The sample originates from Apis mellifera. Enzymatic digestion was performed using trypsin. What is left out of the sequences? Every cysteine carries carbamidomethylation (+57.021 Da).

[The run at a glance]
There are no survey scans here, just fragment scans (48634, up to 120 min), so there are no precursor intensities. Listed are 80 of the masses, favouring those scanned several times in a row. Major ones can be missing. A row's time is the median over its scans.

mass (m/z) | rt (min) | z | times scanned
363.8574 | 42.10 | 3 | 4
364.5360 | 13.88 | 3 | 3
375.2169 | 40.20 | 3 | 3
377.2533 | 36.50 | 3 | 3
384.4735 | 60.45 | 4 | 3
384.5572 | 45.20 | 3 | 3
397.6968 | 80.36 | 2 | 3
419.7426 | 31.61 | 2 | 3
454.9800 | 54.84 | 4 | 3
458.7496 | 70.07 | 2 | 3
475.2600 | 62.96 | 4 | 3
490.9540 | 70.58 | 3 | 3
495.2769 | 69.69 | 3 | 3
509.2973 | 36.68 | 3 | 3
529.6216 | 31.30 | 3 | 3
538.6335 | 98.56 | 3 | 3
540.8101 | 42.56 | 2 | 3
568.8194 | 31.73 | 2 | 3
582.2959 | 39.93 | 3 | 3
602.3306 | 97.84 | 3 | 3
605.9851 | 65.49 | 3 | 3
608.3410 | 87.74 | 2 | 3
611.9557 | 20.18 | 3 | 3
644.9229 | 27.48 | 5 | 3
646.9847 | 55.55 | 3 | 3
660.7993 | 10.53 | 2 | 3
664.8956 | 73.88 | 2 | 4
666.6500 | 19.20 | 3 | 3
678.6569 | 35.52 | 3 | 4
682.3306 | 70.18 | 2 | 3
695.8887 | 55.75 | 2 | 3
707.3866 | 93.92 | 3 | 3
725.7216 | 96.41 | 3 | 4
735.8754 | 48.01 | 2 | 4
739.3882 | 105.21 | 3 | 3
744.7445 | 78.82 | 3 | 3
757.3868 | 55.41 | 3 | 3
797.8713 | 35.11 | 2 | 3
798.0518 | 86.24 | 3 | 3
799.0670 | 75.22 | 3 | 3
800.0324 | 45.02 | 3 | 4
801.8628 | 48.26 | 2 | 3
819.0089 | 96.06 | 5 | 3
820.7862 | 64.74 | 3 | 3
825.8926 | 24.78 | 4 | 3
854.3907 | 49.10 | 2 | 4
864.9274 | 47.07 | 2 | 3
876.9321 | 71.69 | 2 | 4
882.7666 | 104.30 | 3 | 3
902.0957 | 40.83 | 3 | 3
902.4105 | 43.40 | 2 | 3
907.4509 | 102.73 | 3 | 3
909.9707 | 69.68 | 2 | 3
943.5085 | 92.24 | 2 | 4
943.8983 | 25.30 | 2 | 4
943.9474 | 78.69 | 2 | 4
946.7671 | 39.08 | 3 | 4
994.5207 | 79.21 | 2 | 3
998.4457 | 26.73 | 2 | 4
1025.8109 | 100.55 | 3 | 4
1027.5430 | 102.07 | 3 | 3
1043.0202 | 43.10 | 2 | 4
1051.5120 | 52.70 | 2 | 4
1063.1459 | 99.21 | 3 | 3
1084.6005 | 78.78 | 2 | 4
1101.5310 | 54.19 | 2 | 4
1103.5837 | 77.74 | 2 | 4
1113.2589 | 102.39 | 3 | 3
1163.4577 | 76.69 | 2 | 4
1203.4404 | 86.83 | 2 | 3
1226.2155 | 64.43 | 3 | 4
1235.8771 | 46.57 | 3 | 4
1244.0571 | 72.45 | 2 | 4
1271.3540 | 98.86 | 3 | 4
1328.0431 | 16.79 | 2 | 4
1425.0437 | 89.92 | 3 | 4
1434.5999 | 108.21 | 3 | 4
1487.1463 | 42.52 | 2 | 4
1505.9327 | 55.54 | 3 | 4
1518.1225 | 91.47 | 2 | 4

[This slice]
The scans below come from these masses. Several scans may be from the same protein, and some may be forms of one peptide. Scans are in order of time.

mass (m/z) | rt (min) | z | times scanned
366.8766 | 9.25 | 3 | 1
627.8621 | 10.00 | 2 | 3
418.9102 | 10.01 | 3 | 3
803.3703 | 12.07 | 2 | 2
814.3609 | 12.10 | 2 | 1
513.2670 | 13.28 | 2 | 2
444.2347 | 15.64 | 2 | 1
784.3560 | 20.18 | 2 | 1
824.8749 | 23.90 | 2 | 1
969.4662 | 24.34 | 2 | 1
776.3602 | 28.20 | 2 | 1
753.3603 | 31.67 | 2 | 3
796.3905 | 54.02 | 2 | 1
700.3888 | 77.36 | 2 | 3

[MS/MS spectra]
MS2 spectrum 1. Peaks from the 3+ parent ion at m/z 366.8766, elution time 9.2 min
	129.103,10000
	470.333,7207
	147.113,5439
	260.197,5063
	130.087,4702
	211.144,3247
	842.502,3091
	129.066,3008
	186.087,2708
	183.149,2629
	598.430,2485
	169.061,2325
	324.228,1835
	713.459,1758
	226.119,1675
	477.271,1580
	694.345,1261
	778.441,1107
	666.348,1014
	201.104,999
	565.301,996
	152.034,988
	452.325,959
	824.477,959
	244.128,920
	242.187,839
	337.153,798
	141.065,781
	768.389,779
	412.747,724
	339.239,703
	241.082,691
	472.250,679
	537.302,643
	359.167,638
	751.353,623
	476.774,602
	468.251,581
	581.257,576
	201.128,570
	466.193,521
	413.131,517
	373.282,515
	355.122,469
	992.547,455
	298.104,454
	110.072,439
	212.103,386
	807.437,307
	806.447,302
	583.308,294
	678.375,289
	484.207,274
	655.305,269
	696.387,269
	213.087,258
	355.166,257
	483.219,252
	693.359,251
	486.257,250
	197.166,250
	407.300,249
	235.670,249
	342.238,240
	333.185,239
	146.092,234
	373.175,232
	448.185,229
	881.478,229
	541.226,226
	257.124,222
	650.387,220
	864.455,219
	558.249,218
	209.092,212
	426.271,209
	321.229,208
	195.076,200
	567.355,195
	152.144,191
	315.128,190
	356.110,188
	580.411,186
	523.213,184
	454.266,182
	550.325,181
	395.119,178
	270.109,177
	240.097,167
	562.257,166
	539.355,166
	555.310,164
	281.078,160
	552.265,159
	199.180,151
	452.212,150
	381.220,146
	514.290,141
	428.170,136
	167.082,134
Best candidate: AGQEDKPILK [near certain, 99%]
From: Sodium/potassium-transporting ATPase subunit alpha (LOC411083, A0A7M7IHQ2)
Marked peaks: 129.066 [b2+], 129.103 [y1-H2O+], 130.087 [y1-NH3+], 147.113 [y1+], 183.149 [PI-CO internal], 186.087 [GQ internal], 211.144 [PI internal], 235.670 [y4++], 240.097 [b3-NH3+], 242.187 [y2-H2O+], 244.128 [DK internal], 257.124 [b3+], 260.197 [y2+], 315.128 [GQE internal], 324.228 [PIL internal], 339.239 [KPI internal], 355.166 [b7-NH3++], 373.175 [EDK internal], 373.282 [y3+], 412.747 [y7-H2O++], 452.325 [y4-H2O+], 454.266 [DKPI internal], 470.333 [y4+], 476.774 [y8-H2O++], 477.271 [y8-NH3++], 514.290 [y9++], 598.430 [y5+], 713.459 [y6+], 842.502 [y7+]

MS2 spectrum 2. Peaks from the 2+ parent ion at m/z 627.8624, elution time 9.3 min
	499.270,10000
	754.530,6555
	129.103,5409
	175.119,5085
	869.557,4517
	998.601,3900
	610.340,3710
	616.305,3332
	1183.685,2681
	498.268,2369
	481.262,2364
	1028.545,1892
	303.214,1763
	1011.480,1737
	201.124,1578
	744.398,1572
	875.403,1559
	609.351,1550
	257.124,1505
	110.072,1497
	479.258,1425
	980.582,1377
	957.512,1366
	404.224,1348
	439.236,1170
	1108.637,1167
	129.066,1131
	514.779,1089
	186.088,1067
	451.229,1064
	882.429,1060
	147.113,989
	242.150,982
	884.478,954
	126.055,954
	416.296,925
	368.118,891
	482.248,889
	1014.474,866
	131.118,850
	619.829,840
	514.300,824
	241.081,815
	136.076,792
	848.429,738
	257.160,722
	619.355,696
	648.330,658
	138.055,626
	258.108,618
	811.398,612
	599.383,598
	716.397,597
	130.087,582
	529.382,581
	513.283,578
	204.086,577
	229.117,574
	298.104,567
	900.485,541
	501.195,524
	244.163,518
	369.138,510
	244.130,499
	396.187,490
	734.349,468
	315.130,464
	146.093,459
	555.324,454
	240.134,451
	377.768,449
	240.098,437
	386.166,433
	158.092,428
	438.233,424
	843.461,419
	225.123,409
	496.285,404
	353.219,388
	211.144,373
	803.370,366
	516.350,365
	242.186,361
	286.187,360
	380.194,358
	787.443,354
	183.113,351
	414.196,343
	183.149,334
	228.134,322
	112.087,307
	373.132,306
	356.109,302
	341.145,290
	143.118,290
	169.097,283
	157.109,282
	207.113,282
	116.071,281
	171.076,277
Against scan 1, the neutral mass is about 156.10 Da heavier. Recurring here: that scan's b2+ and b3+. Shifted by that mass: that scan's y1+ to 303.214 (y2+ here), y2+ to 416.296 (y3+ here), y3+ to 529.382 (y4+ here), y5+ to 754.530 (y6+ here), y6+ to 869.557 (y7+ here).
Best candidate: AGQEDKPILKR [near certain, 99%]
From: Sodium/potassium-transporting ATPase subunit alpha (LOC411083, A0A7M7IHQ2)
Marked peaks: 112.087 [imm R-NH3], 129.066 [b2+], 157.109 [y1-H2O+], 158.092 [y1-NH3+], 175.119 [y1+], 240.098 [b3-NH3+], 257.124 [b3+], 286.187 [y2-NH3+], 303.214 [y2+], 315.130 [GQE internal], 369.138 [b4-NH3+], 373.132 [QED internal], 377.768 [y6++], 386.166 [b4+], 416.296 [y3+], 501.195 [b5+], 529.382 [y4+], 555.324 [y9-NH3++], 619.355 [prec-NH3++], 754.530 [y6+], 869.557 [y7+], 980.582 [y8-H2O+], 998.601 [y8+], 1108.637 [y9-H2O+], 1183.685 [y10+]

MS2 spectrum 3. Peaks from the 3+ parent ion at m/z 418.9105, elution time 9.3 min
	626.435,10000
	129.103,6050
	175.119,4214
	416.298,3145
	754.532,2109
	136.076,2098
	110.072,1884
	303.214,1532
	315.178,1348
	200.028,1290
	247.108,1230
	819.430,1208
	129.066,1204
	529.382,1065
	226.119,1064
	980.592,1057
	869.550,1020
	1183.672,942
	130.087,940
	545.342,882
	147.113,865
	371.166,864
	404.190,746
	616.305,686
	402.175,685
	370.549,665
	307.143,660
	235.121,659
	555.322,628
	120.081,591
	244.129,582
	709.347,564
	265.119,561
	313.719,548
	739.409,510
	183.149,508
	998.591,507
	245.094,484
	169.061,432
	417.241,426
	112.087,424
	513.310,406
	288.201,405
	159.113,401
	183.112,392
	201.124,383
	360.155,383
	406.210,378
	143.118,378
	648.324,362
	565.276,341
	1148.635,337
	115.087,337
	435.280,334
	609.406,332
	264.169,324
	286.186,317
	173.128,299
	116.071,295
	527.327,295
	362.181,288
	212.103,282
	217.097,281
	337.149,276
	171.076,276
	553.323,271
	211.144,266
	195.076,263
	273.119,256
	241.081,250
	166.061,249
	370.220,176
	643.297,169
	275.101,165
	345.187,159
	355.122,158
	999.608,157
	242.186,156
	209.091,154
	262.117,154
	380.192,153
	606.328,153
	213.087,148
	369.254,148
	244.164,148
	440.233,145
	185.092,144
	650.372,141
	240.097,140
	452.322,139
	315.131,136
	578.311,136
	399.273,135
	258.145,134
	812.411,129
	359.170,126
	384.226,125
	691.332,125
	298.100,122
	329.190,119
Same neutral mass as scan 2, at another charge and at about the same time. Recurring here: scan 2's y1+, y2+, y3+, y4+, y6+, y7+, y8+ and y10+.
Best candidate: AGQEDKPILKR [near certain, 99%]
From: Sodium/potassium-transporting ATPase subunit alpha (LOC411083, A0A7M7IHQ2)
Marked peaks: 112.087 [imm R-NH3], 129.066 [b2+], 175.119 [y1+], 183.149 [PI-CO internal], 211.144 [PI internal], 240.097 [b3-NH3+], 242.186 [LK internal], 244.129 [DK internal], 286.186 [y2-NH3+], 303.214 [y2+], 313.719 [y5++], 315.131 [GQE internal], 369.254 [y6-NH3++], 399.273 [y3-NH3+], 416.298 [y3+], 435.280 [y7++], 452.322 [KPIL internal], 529.382 [y4+], 555.322 [y9-NH3++], 609.406 [y5-NH3+], 626.435 [y5+], 754.532 [y6+], 869.550 [y7+], 980.592 [y8-H2O+], 998.591 [y8+], 1183.672 [y10+]

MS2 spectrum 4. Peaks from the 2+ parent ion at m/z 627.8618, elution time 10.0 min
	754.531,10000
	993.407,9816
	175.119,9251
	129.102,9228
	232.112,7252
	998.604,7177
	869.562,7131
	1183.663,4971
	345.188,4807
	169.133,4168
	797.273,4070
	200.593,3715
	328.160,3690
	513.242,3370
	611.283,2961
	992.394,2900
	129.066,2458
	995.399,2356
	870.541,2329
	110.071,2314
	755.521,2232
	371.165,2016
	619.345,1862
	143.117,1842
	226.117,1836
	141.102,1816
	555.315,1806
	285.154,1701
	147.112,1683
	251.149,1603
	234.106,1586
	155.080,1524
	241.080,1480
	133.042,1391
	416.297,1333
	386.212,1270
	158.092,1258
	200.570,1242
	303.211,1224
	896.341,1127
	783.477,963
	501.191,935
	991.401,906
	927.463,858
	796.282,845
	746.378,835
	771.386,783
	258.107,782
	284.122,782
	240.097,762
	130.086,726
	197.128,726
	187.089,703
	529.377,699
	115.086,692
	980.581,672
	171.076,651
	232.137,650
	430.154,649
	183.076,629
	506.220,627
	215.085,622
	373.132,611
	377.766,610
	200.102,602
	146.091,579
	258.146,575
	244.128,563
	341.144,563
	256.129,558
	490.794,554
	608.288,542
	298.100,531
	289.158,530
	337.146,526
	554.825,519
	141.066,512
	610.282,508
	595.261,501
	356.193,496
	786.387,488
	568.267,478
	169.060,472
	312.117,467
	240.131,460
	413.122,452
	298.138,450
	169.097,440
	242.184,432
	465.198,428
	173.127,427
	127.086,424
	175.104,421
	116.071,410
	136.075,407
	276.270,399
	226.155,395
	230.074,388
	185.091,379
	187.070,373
The same neutral mass as scan 3, in a different charge state. The peaks in common include scan 3's y1+, y2+, y3+, y4+, y6+, y7+, y8+ and y10+.
Best candidate: AGQEDKPILKR [near certain, 99%]
From: Sodium/potassium-transporting ATPase subunit alpha (LOC411083, A0A7M7IHQ2)
Marked peaks: 129.066 [b2+], 158.092 [y1-NH3+], 175.119 [y1+], 240.097 [b3-NH3+], 303.211 [y2+], 373.132 [QED internal], 377.766 [y6++], 416.297 [y3+], 430.154 [GQED internal], 490.794 [y8-H2O++], 501.191 [b5+], 529.377 [y4+], 554.825 [y9-H2O++], 555.315 [y9-NH3++], 611.283 [b6-H2O+], 619.345 [prec-NH3++], 754.531 [y6+], 869.562 [y7+], 980.581 [y8-H2O+], 998.604 [y8+], 1183.663 [y10+]

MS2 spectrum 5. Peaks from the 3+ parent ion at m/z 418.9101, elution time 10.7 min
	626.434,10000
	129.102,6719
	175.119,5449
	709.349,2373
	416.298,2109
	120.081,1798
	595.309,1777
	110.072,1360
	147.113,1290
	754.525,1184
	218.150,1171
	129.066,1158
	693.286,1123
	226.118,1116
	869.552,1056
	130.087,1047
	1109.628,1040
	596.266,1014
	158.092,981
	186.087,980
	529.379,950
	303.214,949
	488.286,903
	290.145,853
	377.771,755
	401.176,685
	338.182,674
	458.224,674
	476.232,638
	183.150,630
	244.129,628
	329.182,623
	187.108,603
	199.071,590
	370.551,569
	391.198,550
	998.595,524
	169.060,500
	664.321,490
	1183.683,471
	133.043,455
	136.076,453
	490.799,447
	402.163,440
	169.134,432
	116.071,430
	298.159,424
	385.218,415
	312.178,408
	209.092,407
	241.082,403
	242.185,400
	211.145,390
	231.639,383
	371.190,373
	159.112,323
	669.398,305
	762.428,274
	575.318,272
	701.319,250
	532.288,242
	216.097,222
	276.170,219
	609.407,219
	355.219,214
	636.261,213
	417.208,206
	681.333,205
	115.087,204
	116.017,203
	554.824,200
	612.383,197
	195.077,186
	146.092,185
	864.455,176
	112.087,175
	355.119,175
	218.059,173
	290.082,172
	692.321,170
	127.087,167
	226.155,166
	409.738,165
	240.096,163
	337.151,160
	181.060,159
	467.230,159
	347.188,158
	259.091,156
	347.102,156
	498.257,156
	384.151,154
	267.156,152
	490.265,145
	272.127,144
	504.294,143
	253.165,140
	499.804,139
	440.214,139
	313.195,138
The same neutral mass as scan 4, at another charge. Shared peaks include that scan's y2+, y3+, y4+, y6+, y6++, y7+, y8+ and y10+.
Best candidate: AGQEDKPILKR [near certain, 99%]
From: Sodium/potassium-transporting ATPase subunit alpha (LOC411083, A0A7M7IHQ2)
Marked peaks: 112.087 [imm R-NH3], 129.066 [b2+], 158.092 [y1-NH3+], 175.119 [y1+], 240.096 [b3-NH3+], 303.214 [y2+], 377.771 [y6++], 416.298 [y3+], 490.799 [y8-H2O++], 499.804 [y8++], 529.379 [y4+], 532.288 [b10-NH3++], 554.824 [y9-H2O++], 609.407 [y5-NH3+], 626.434 [y5+], 754.525 [y6+], 869.552 [y7+], 998.595 [y8+], 1109.628 [y9-NH3+], 1183.683 [y10+]
Further peaks fit a co-eluting peptide: FKDVAGCEEAK, charge 3, m/z 418.53; its peaks: 147.113 [y1+], 218.150 [y2+], 276.170 [b2+], 391.198 [b3+], 476.232 [y4+], 490.265 [b4+], 636.261 [y5+], 693.286 [y6+]

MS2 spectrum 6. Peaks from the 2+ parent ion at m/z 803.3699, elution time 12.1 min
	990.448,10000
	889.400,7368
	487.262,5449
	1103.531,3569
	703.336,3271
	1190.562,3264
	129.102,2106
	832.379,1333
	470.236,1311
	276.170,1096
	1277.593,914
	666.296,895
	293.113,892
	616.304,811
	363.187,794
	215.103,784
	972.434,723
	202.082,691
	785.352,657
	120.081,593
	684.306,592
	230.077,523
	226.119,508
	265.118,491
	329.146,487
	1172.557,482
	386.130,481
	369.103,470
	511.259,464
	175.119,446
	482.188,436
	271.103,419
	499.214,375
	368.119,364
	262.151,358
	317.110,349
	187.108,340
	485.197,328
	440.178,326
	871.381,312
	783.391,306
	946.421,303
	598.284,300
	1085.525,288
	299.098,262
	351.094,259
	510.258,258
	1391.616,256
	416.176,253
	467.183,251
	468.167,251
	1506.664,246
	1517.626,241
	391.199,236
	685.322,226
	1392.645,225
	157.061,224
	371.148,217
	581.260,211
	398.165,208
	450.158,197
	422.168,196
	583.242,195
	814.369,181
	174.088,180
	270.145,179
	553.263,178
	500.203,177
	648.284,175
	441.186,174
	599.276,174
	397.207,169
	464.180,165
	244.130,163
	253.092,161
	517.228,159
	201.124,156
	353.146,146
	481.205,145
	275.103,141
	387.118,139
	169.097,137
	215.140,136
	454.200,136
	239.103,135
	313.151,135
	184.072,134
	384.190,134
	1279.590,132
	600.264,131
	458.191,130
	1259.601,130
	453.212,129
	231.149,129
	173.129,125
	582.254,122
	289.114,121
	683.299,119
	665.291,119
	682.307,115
Best candidate: VDNSSLTGESEPQSR [near certain, 99%]
From: Sodium/potassium-transporting ATPase subunit alpha (LOC411083, A0A7M7IHQ2)
Marked peaks: 173.129 [SL-CO internal], 174.088 [NS-CO internal], 175.119 [y1+], 184.072 [NS-H2O internal], 187.108 [a2+], 201.124 [SL internal], 202.082 [NS internal], 215.103 [b2+], 215.140 [LT internal], 226.119 [PQ internal], 230.077 [DN internal], 262.151 [y2+], 271.103 [NSS-H2O internal], 289.114 [NSS internal], 299.098 [DNS-H2O internal], 313.151 [PQS internal], 317.110 [DNS internal], 329.146 [b3+], 398.165 [b4-H2O+], 416.176 [b4+], 470.236 [y4-NH3+], 485.197 [b5-H2O+], 487.262 [y4+], 598.284 [b6-H2O+], 685.322 [y6-H2O+], 703.336 [y6+], 814.369 [y7-H2O+], 832.379 [y7+], 889.400 [y8+], 972.434 [b10-H2O+], 1085.525 [y10-H2O+], 1103.531 [y10+], 1172.557 [y11-H2O+], 1190.562 [y11+], 1277.593 [y12+], 1506.664 [y14+]

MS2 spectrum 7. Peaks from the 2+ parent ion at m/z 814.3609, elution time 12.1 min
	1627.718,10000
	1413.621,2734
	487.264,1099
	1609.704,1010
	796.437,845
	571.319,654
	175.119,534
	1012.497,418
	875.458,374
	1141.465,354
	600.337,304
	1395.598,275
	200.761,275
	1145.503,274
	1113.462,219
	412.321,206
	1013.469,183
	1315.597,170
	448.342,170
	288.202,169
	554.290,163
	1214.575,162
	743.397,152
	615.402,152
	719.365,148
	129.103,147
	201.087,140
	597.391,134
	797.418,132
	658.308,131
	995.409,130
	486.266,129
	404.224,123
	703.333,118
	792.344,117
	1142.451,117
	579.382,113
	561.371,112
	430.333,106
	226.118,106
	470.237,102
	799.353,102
Best candidate: VDNSSLTGESEPQSR + a sodium ion in place of a proton (+21.982 Da) (site open) [toss-up, 40%] / other [toss-up, 60%]
From: Sodium/potassium-transporting ATPase subunit alpha (LOC411083, A0A7M7IHQ2), if the peptide is right
Marked peaks: 175.119 [y1+], 470.237 [y4-NH3+], 487.264 [y4+], 703.333 [y6+], 995.409 [b10-NH3+], 1113.462 [a11+], 1141.465 [b11+], 1395.598 [y13-H2O+], 1413.621 [y13+], 1627.718 [prec+]

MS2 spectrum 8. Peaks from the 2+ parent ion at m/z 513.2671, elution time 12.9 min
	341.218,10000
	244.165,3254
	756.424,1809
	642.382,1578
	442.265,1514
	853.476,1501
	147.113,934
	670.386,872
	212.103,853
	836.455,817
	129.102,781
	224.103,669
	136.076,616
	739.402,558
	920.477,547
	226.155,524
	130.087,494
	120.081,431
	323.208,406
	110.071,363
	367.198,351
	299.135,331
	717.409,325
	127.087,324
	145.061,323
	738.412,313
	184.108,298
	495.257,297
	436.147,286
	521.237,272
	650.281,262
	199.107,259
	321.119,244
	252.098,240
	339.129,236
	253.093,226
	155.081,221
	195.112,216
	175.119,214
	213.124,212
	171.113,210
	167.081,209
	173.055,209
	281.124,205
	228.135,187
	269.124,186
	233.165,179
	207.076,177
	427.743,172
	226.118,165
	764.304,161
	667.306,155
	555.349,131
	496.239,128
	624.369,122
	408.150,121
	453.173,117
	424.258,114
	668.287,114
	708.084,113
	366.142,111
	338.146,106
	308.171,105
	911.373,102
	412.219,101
Best candidate: DGPNSLTPPK [near certain, 99%]
From: Sodium/potassium-transporting ATPase subunit alpha (LOC411083, A0A7M7IHQ2)
Marked peaks: 127.087 [GP-CO internal], 129.102 [y1-H2O+], 130.087 [y1-NH3+], 145.061 [a2+], 147.113 [y1+], 155.081 [GP internal], 171.113 [TP-CO internal], 173.055 [b2+], 184.108 [PN-CO internal], 195.112 [PP internal], 199.107 [TP internal], 212.103 [PN internal], 226.155 [y2-H2O+], 244.165 [y2+], 252.098 [b3-H2O+], 269.124 [GPN internal], 281.124 [PNS-H2O internal], 299.135 [PNS internal], 323.208 [y3-H2O+], 341.218 [y3+], 366.142 [b4-H2O+], 412.219 [PNSL internal], 424.258 [y4-H2O+], 442.265 [y4+], 453.173 [b5-H2O+], 555.349 [y5+], 624.369 [y6-H2O+], 642.382 [y6+], 667.306 [b7-H2O+], 668.287 [b7-NH3+], 738.412 [y7-H2O+], 739.402 [y7-NH3+], 756.424 [y7+], 836.455 [y8-NH3+], 853.476 [y8+]

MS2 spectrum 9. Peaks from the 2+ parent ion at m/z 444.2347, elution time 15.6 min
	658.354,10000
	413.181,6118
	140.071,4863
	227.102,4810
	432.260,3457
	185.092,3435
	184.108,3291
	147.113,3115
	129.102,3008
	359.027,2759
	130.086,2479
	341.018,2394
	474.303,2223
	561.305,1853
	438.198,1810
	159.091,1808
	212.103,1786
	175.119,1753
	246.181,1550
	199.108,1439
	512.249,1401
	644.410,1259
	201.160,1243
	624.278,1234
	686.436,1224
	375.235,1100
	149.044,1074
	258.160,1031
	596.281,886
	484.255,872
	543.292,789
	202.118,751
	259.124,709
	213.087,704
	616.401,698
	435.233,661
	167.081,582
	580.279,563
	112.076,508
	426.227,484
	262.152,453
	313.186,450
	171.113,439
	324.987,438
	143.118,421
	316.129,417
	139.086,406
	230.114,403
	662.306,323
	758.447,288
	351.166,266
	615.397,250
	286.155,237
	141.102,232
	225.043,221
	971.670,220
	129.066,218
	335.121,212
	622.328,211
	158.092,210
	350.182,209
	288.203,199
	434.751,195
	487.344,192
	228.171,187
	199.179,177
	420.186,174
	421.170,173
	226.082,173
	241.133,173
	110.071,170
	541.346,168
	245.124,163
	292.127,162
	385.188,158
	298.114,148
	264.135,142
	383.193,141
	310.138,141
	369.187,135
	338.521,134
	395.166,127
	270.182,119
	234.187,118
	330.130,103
Best candidate: QTPEWVK [near certain, 99%]
From: Sodium/potassium-transporting ATPase subunit alpha (LOC411083, A0A7M7IHQ2)
Marked peaks: 129.102 [y1-H2O+], 130.086 [y1-NH3+], 147.113 [y1+], 159.091 [imm W], 202.118 [a2+], 212.103 [b2-H2O+], 213.087 [b2-NH3+], 228.171 [y2-H2O+], 230.114 [b2+], 246.181 [y2+], 310.138 [b3-NH3+], 413.181 [PEW internal], 432.260 [y3+], 435.233 [prec-H2O++], 438.198 [b4-H2O+], 512.249 [PEWV internal], 543.292 [y4-H2O+], 561.305 [y4+], 624.278 [b5-H2O+], 658.354 [y5+]

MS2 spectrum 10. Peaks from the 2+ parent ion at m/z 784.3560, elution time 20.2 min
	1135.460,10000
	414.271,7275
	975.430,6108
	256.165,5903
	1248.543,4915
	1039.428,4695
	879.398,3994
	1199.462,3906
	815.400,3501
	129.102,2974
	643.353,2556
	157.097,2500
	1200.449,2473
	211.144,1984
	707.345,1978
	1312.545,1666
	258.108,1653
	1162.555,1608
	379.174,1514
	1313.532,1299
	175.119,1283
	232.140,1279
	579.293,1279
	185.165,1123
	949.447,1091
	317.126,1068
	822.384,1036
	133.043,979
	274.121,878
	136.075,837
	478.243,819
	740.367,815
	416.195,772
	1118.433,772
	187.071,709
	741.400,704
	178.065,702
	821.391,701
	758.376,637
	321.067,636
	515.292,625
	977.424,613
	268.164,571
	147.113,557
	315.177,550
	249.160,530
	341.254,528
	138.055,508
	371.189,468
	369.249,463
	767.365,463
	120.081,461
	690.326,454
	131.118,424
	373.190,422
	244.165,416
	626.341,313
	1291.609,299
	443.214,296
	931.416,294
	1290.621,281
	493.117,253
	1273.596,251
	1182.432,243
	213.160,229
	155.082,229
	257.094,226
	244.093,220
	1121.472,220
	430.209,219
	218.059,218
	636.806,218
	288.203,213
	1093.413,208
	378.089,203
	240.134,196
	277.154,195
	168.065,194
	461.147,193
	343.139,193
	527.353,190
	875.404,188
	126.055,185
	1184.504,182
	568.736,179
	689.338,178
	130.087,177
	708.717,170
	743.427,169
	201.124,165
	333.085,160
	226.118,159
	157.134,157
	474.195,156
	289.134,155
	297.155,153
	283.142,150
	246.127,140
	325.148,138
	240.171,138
Best candidate: GVVICCGDQTVM[+15.9949]GR [near certain, 99%]
From: Sodium/potassium-transporting ATPase subunit alpha (LOC411083, A0A7M7IHQ2)
Marked peaks: 129.102 [a2+], 133.043 [imm C(cam)], 157.097 [b2+], 175.119 [y1+], 232.140 [y2+], 256.165 [b3+], 315.177 [y3-CH4SO+], 333.085 [CGD internal], 341.254 [a4+], 369.249 [b4+], 373.190 [VIC internal], 378.089 [CCG internal], 379.174 [y3+], 461.147 [CGDQ internal], 478.243 [y4+], 493.117 [CCGD internal], 515.292 [y5-CH4SO+], 579.293 [y5+], 643.353 [y6-CH4SO+], 689.338 [y6-H2O+], 690.326 [y6-NH3+], 707.345 [y6+], 758.376 [y7-CH4SO+], 815.400 [y8-CH4SO+], 822.384 [y7+], 879.398 [y8+], 975.430 [y9-CH4SO+], 1039.428 [y9+], 1135.460 [y10-CH4SO+], 1182.432 [y10-NH3+], 1199.462 [y10+], 1248.543 [y11-CH4SO+], 1312.545 [y11+]

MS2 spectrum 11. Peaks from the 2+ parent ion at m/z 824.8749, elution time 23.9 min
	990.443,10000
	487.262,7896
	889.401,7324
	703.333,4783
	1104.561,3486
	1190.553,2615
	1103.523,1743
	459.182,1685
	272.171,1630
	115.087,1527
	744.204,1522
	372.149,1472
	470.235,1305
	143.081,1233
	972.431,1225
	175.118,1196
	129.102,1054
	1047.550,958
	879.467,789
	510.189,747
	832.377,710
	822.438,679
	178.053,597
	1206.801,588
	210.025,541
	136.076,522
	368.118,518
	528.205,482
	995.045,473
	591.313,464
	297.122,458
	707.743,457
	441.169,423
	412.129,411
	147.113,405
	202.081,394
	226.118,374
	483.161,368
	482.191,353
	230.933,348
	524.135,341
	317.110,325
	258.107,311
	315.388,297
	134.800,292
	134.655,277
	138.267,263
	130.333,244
Relative to scan 6, the neutral mass is about 43.01 Da heavier. Shared peaks include scan 6's y1+, y4+, y6+, y7+, y8+, y10+ and y11+. Moved by the same mass: scan 6's b2+ to 258.107, b3+ to 372.149, b4+ to 459.182.
Best candidate: [+43.0058]-VDNSSLTGESEPQSR [very likely, 90%]
From: Sodium/potassium-transporting ATPase subunit alpha (LOC411083, A0A7M7IHQ2)
Marked peaks: 115.087 [a1+], 143.081 [b1+], 175.118 [y1+], 202.081 [NS internal], 226.118 [PQ internal], 258.107 [b2+], 317.110 [DNS internal], 372.149 [b3+], 441.169 [b4-H2O+], 459.182 [b4+], 470.235 [y4-NH3+], 487.262 [y4+], 528.205 [b5-H2O+], 703.333 [y6+], 832.377 [y7+], 889.401 [y8+], 972.431 [y9-H2O+], 990.443 [y9+], 1103.523 [y10+], 1190.553 [y11+]

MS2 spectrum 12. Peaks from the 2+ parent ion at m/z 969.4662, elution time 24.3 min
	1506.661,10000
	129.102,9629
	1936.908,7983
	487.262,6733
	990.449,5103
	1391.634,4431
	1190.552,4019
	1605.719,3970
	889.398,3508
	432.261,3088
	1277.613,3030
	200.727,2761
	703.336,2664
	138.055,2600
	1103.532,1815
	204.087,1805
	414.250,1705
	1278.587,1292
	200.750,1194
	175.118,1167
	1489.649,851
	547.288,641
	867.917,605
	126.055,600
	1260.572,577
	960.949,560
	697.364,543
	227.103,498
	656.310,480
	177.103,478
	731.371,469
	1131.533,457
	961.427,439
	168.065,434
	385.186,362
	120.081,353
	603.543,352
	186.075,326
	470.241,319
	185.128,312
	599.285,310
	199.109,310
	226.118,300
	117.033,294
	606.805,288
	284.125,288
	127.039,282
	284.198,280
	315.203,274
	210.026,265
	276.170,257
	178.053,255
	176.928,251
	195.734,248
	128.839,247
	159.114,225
Compared with scan 6, the neutral mass is about 332.19 Da heavier. Recurring here: that scan's y1+, y4+, y6+, y8+, y10+, y11+, y12+ and y14+. Shifted by that mass: that scan's b2+ to 547.288 (b5+ here).
Best candidate: GFKVDNSSLTGESEPQSR [near certain, 99%]
From: Sodium/potassium-transporting ATPase subunit alpha (LOC411083, A0A7M7IHQ2)
Marked peaks: 120.081 [imm F], 175.118 [y1+], 177.103 [a2+], 199.109 [EP-CO internal], 226.118 [PQ internal], 227.103 [EP internal], 276.170 [FK internal], 414.250 [b4-H2O+], 432.261 [b4+], 470.241 [y4-NH3+], 487.262 [y4+], 547.288 [b5+], 599.285 [y5-NH3+], 703.336 [y6+], 889.398 [y8+], 960.949 [prec-NH3++], 990.449 [y9+], 1103.532 [y10+], 1190.552 [y11+], 1260.572 [y12-NH3+], 1277.613 [y12+], 1391.634 [y13+], 1489.649 [y14-NH3+], 1506.661 [y14+], 1605.719 [y15+]

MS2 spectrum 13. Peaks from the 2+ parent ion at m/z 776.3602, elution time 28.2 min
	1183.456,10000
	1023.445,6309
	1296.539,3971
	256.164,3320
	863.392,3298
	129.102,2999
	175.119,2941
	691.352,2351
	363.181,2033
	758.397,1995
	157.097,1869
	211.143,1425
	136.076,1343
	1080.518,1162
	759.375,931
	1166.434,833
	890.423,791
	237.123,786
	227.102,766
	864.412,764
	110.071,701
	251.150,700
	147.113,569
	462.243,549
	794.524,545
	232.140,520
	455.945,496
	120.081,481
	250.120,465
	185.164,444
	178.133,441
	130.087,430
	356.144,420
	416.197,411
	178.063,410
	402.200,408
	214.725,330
Relative to scan 10, the neutral mass is about 15.99 Da lighter. The peaks in common include scan 10's b2+, b3+, y1+ and y2+. Moved by the same mass: scan 10's y3+ to 363.181, y4+ to 462.243, y6+ to 691.352, y8+ to 863.392, y9+ to 1023.445.
Best candidate: GVVICCGDQTVMGR [near certain, 99%]
From: Sodium/potassium-transporting ATPase subunit alpha (LOC411083, A0A7M7IHQ2)
Marked peaks: 129.102 [a2+], 157.097 [b2+], 175.119 [y1+], 232.140 [y2+], 256.164 [b3+], 363.181 [y3+], 462.243 [y4+], 691.352 [y6+], 863.392 [y8+], 1023.445 [y9+], 1166.434 [y10-NH3+], 1183.456 [y10+], 1296.539 [y11+]

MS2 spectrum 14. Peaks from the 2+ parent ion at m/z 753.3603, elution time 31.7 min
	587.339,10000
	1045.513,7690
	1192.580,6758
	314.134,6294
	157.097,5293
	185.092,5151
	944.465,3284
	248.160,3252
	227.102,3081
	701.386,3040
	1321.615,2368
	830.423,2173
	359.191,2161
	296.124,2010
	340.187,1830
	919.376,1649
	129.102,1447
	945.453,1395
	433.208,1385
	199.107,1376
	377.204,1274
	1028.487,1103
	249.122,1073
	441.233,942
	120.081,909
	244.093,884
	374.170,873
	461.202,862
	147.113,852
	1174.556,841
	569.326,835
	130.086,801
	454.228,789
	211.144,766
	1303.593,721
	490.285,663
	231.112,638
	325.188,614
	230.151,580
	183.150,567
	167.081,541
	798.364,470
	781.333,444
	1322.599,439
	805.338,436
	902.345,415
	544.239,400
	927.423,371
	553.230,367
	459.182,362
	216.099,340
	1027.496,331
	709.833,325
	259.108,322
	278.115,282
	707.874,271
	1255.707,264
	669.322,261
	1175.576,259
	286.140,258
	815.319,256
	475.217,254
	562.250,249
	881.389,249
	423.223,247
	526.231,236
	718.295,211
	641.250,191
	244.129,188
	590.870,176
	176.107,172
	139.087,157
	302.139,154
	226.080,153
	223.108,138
Best candidate: SPEFTNENPLETK [near certain, 99%]
From: Sodium/potassium-transporting ATPase subunit alpha (LOC411083, A0A7M7IHQ2)
Marked peaks: 120.081 [imm F], 129.102 [y1-H2O+], 130.086 [y1-NH3+], 147.113 [y1+], 157.097 [a2+], 167.081 [b2-H2O+], 183.150 [PL-CO internal], 185.092 [b2+], 199.107 [PE-CO internal], 211.144 [PL internal], 216.099 [TN internal], 226.080 [NE-H2O internal], 227.102 [PE internal], 230.151 [y2-H2O+], 231.112 [FT-H2O internal], 244.093 [NE internal], 248.160 [y2+], 249.122 [FT internal], 286.140 [a3+], 296.124 [b3-H2O+], 314.134 [b3+], 325.188 [NPL internal], 340.187 [PLE internal], 359.191 [y3-H2O+], 374.170 [PEF internal], 377.204 [y3+], 433.208 [a4+], 441.233 [PLET internal], 454.228 [ENPL internal], 459.182 [TNEN internal], 461.202 [b4+], 475.217 [PEFT internal], 490.285 [y4+], 544.239 [b5-H2O+], 562.250 [b5+], 569.326 [y5-H2O+], 587.339 [y5+], 701.386 [y6+], 805.338 [b7+], 830.423 [y7+], 902.345 [b8-NH3+], 919.376 [b8+], 944.465 [y8+], 1027.496 [y9-H2O+], 1028.487 [y9-NH3+], 1045.513 [y9+], 1192.580 [y10+], 1321.615 [y11+]

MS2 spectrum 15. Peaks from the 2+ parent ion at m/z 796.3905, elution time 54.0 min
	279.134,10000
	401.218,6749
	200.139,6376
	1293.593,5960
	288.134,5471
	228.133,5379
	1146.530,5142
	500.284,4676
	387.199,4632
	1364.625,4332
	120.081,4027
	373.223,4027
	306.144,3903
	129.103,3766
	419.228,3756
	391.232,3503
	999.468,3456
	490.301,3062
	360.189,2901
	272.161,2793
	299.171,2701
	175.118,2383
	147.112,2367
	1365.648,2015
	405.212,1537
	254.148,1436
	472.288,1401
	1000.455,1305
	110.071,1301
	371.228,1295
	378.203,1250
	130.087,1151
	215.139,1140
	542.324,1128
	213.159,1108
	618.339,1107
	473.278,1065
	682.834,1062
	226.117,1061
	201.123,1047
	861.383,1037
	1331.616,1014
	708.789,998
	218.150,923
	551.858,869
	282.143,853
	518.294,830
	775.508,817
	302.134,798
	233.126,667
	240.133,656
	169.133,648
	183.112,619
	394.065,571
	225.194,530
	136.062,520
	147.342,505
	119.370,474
Best candidate: NLAFFSTNAVEGTAK plus a sodium ion in place of a proton (+21.982 Da), site not determined [toss-up, 40%] / other [toss-up, 60%]
From: Sodium/potassium-transporting ATPase subunit alpha (LOC411083, A0A7M7IHQ2), if the peptide is right
Marked peaks: 120.081 [imm F], 129.103 [y1-H2O+], 130.087 [y1-NH3+], 147.112 [y1+], 200.139 [a2+], 201.123 [y2-NH3+], 218.150 [y2+], 228.133 [b2+], 282.143 [b3-NH3+], 299.171 [b3+], 682.834 [y13++], 999.468 [y10+], 1146.530 [y11+], 1293.593 [y12+], 1364.625 [y13+]

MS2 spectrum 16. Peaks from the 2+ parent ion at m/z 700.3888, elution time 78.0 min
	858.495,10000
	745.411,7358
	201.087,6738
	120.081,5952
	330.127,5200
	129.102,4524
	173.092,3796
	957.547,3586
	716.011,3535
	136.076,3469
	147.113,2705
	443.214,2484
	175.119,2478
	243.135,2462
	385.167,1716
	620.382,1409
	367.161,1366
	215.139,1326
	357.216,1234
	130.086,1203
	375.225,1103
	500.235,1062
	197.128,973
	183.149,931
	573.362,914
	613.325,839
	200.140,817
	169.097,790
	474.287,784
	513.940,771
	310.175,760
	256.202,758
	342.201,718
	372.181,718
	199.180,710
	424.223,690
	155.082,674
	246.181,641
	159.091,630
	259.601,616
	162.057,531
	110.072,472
Best candidate: AEELVLGDVVEVK [near certain, 99%]
From: Sodium/potassium-transporting ATPase subunit alpha (LOC411083, A0A7M7IHQ2)
Marked peaks: 129.102 [y1-H2O+], 130.086 [y1-NH3+], 147.113 [y1+], 173.092 [a2+], 201.087 [b2+], 215.139 [EL-CO internal], 243.135 [EL internal], 246.181 [y2+], 330.127 [b3+], 342.201 [ELV internal], 357.216 [y3-H2O+], 375.225 [y3+], 443.214 [b4+], 474.287 [y4+], 573.362 [y5+], 745.411 [y7+], 858.495 [y8+]

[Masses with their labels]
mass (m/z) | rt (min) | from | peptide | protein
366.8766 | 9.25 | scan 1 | AGQEDKPILK | Sodium/potassium-transporting ATPase subunit alpha (A0A7M7IHQ2)
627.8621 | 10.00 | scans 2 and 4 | AGQEDKPILKR | Sodium/potassium-transporting ATPase subunit alpha (A0A7M7IHQ2)
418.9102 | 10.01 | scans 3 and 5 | AGQEDKPILKR | Sodium/potassium-transporting ATPase subunit alpha (A0A7M7IHQ2)
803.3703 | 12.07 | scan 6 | VDNSSLTGESEPQSR | Sodium/potassium-transporting ATPase subunit alpha (A0A7M7IHQ2)
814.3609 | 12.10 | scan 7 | VDNSSLTGESEPQSR, carrying a sodium ion in place of a proton (+21.982 Da) at an undetermined site (only a guess) | Sodium/potassium-transporting ATPase subunit alpha (A0A7M7IHQ2), if the peptide is right
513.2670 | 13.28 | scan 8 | DGPNSLTPPK | Sodium/potassium-transporting ATPase subunit alpha (A0A7M7IHQ2)
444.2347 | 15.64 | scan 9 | QTPEWVK | Sodium/potassium-transporting ATPase subunit alpha (A0A7M7IHQ2)
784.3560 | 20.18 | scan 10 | GVVICCGDQTVM[+15.9949]GR | Sodium/potassium-transporting ATPase subunit alpha (A0A7M7IHQ2)
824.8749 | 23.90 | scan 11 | [+43.0058]-VDNSSLTGESEPQSR | Sodium/potassium-transporting ATPase subunit alpha (A0A7M7IHQ2)
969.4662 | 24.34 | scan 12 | GFKVDNSSLTGESEPQSR | Sodium/potassium-transporting ATPase subunit alpha (A0A7M7IHQ2)
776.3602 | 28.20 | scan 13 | GVVICCGDQTVMGR | Sodium/potassium-transporting ATPase subunit alpha (A0A7M7IHQ2)
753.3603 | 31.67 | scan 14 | SPEFTNENPLETK | Sodium/potassium-transporting ATPase subunit alpha (A0A7M7IHQ2)
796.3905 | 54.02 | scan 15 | NLAFFSTNAVEGTAK and a sodium ion in place of a proton (+21.982 Da), position not fixed by the fragments (only a guess) | Sodium/potassium-transporting ATPase subunit alpha (A0A7M7IHQ2), if the peptide is right
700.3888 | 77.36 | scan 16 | AEELVLGDVVEVK | Sodium/potassium-transporting ATPase subunit alpha (A0A7M7IHQ2)

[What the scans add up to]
- Scans 1, 2, 3, 4, 5, 6, 8, 9, 10, 11, 12, 13, 14 and 16: 9 peptides of Sodium/potassium-transporting ATPase subunit alpha (LOC411083, A0A7M7IHQ2). These scans cover residues 93-109, 200-212, 228-258, 274-287 and 453-463 of its 1077 residues. Scans 7 and 15 may belong here too.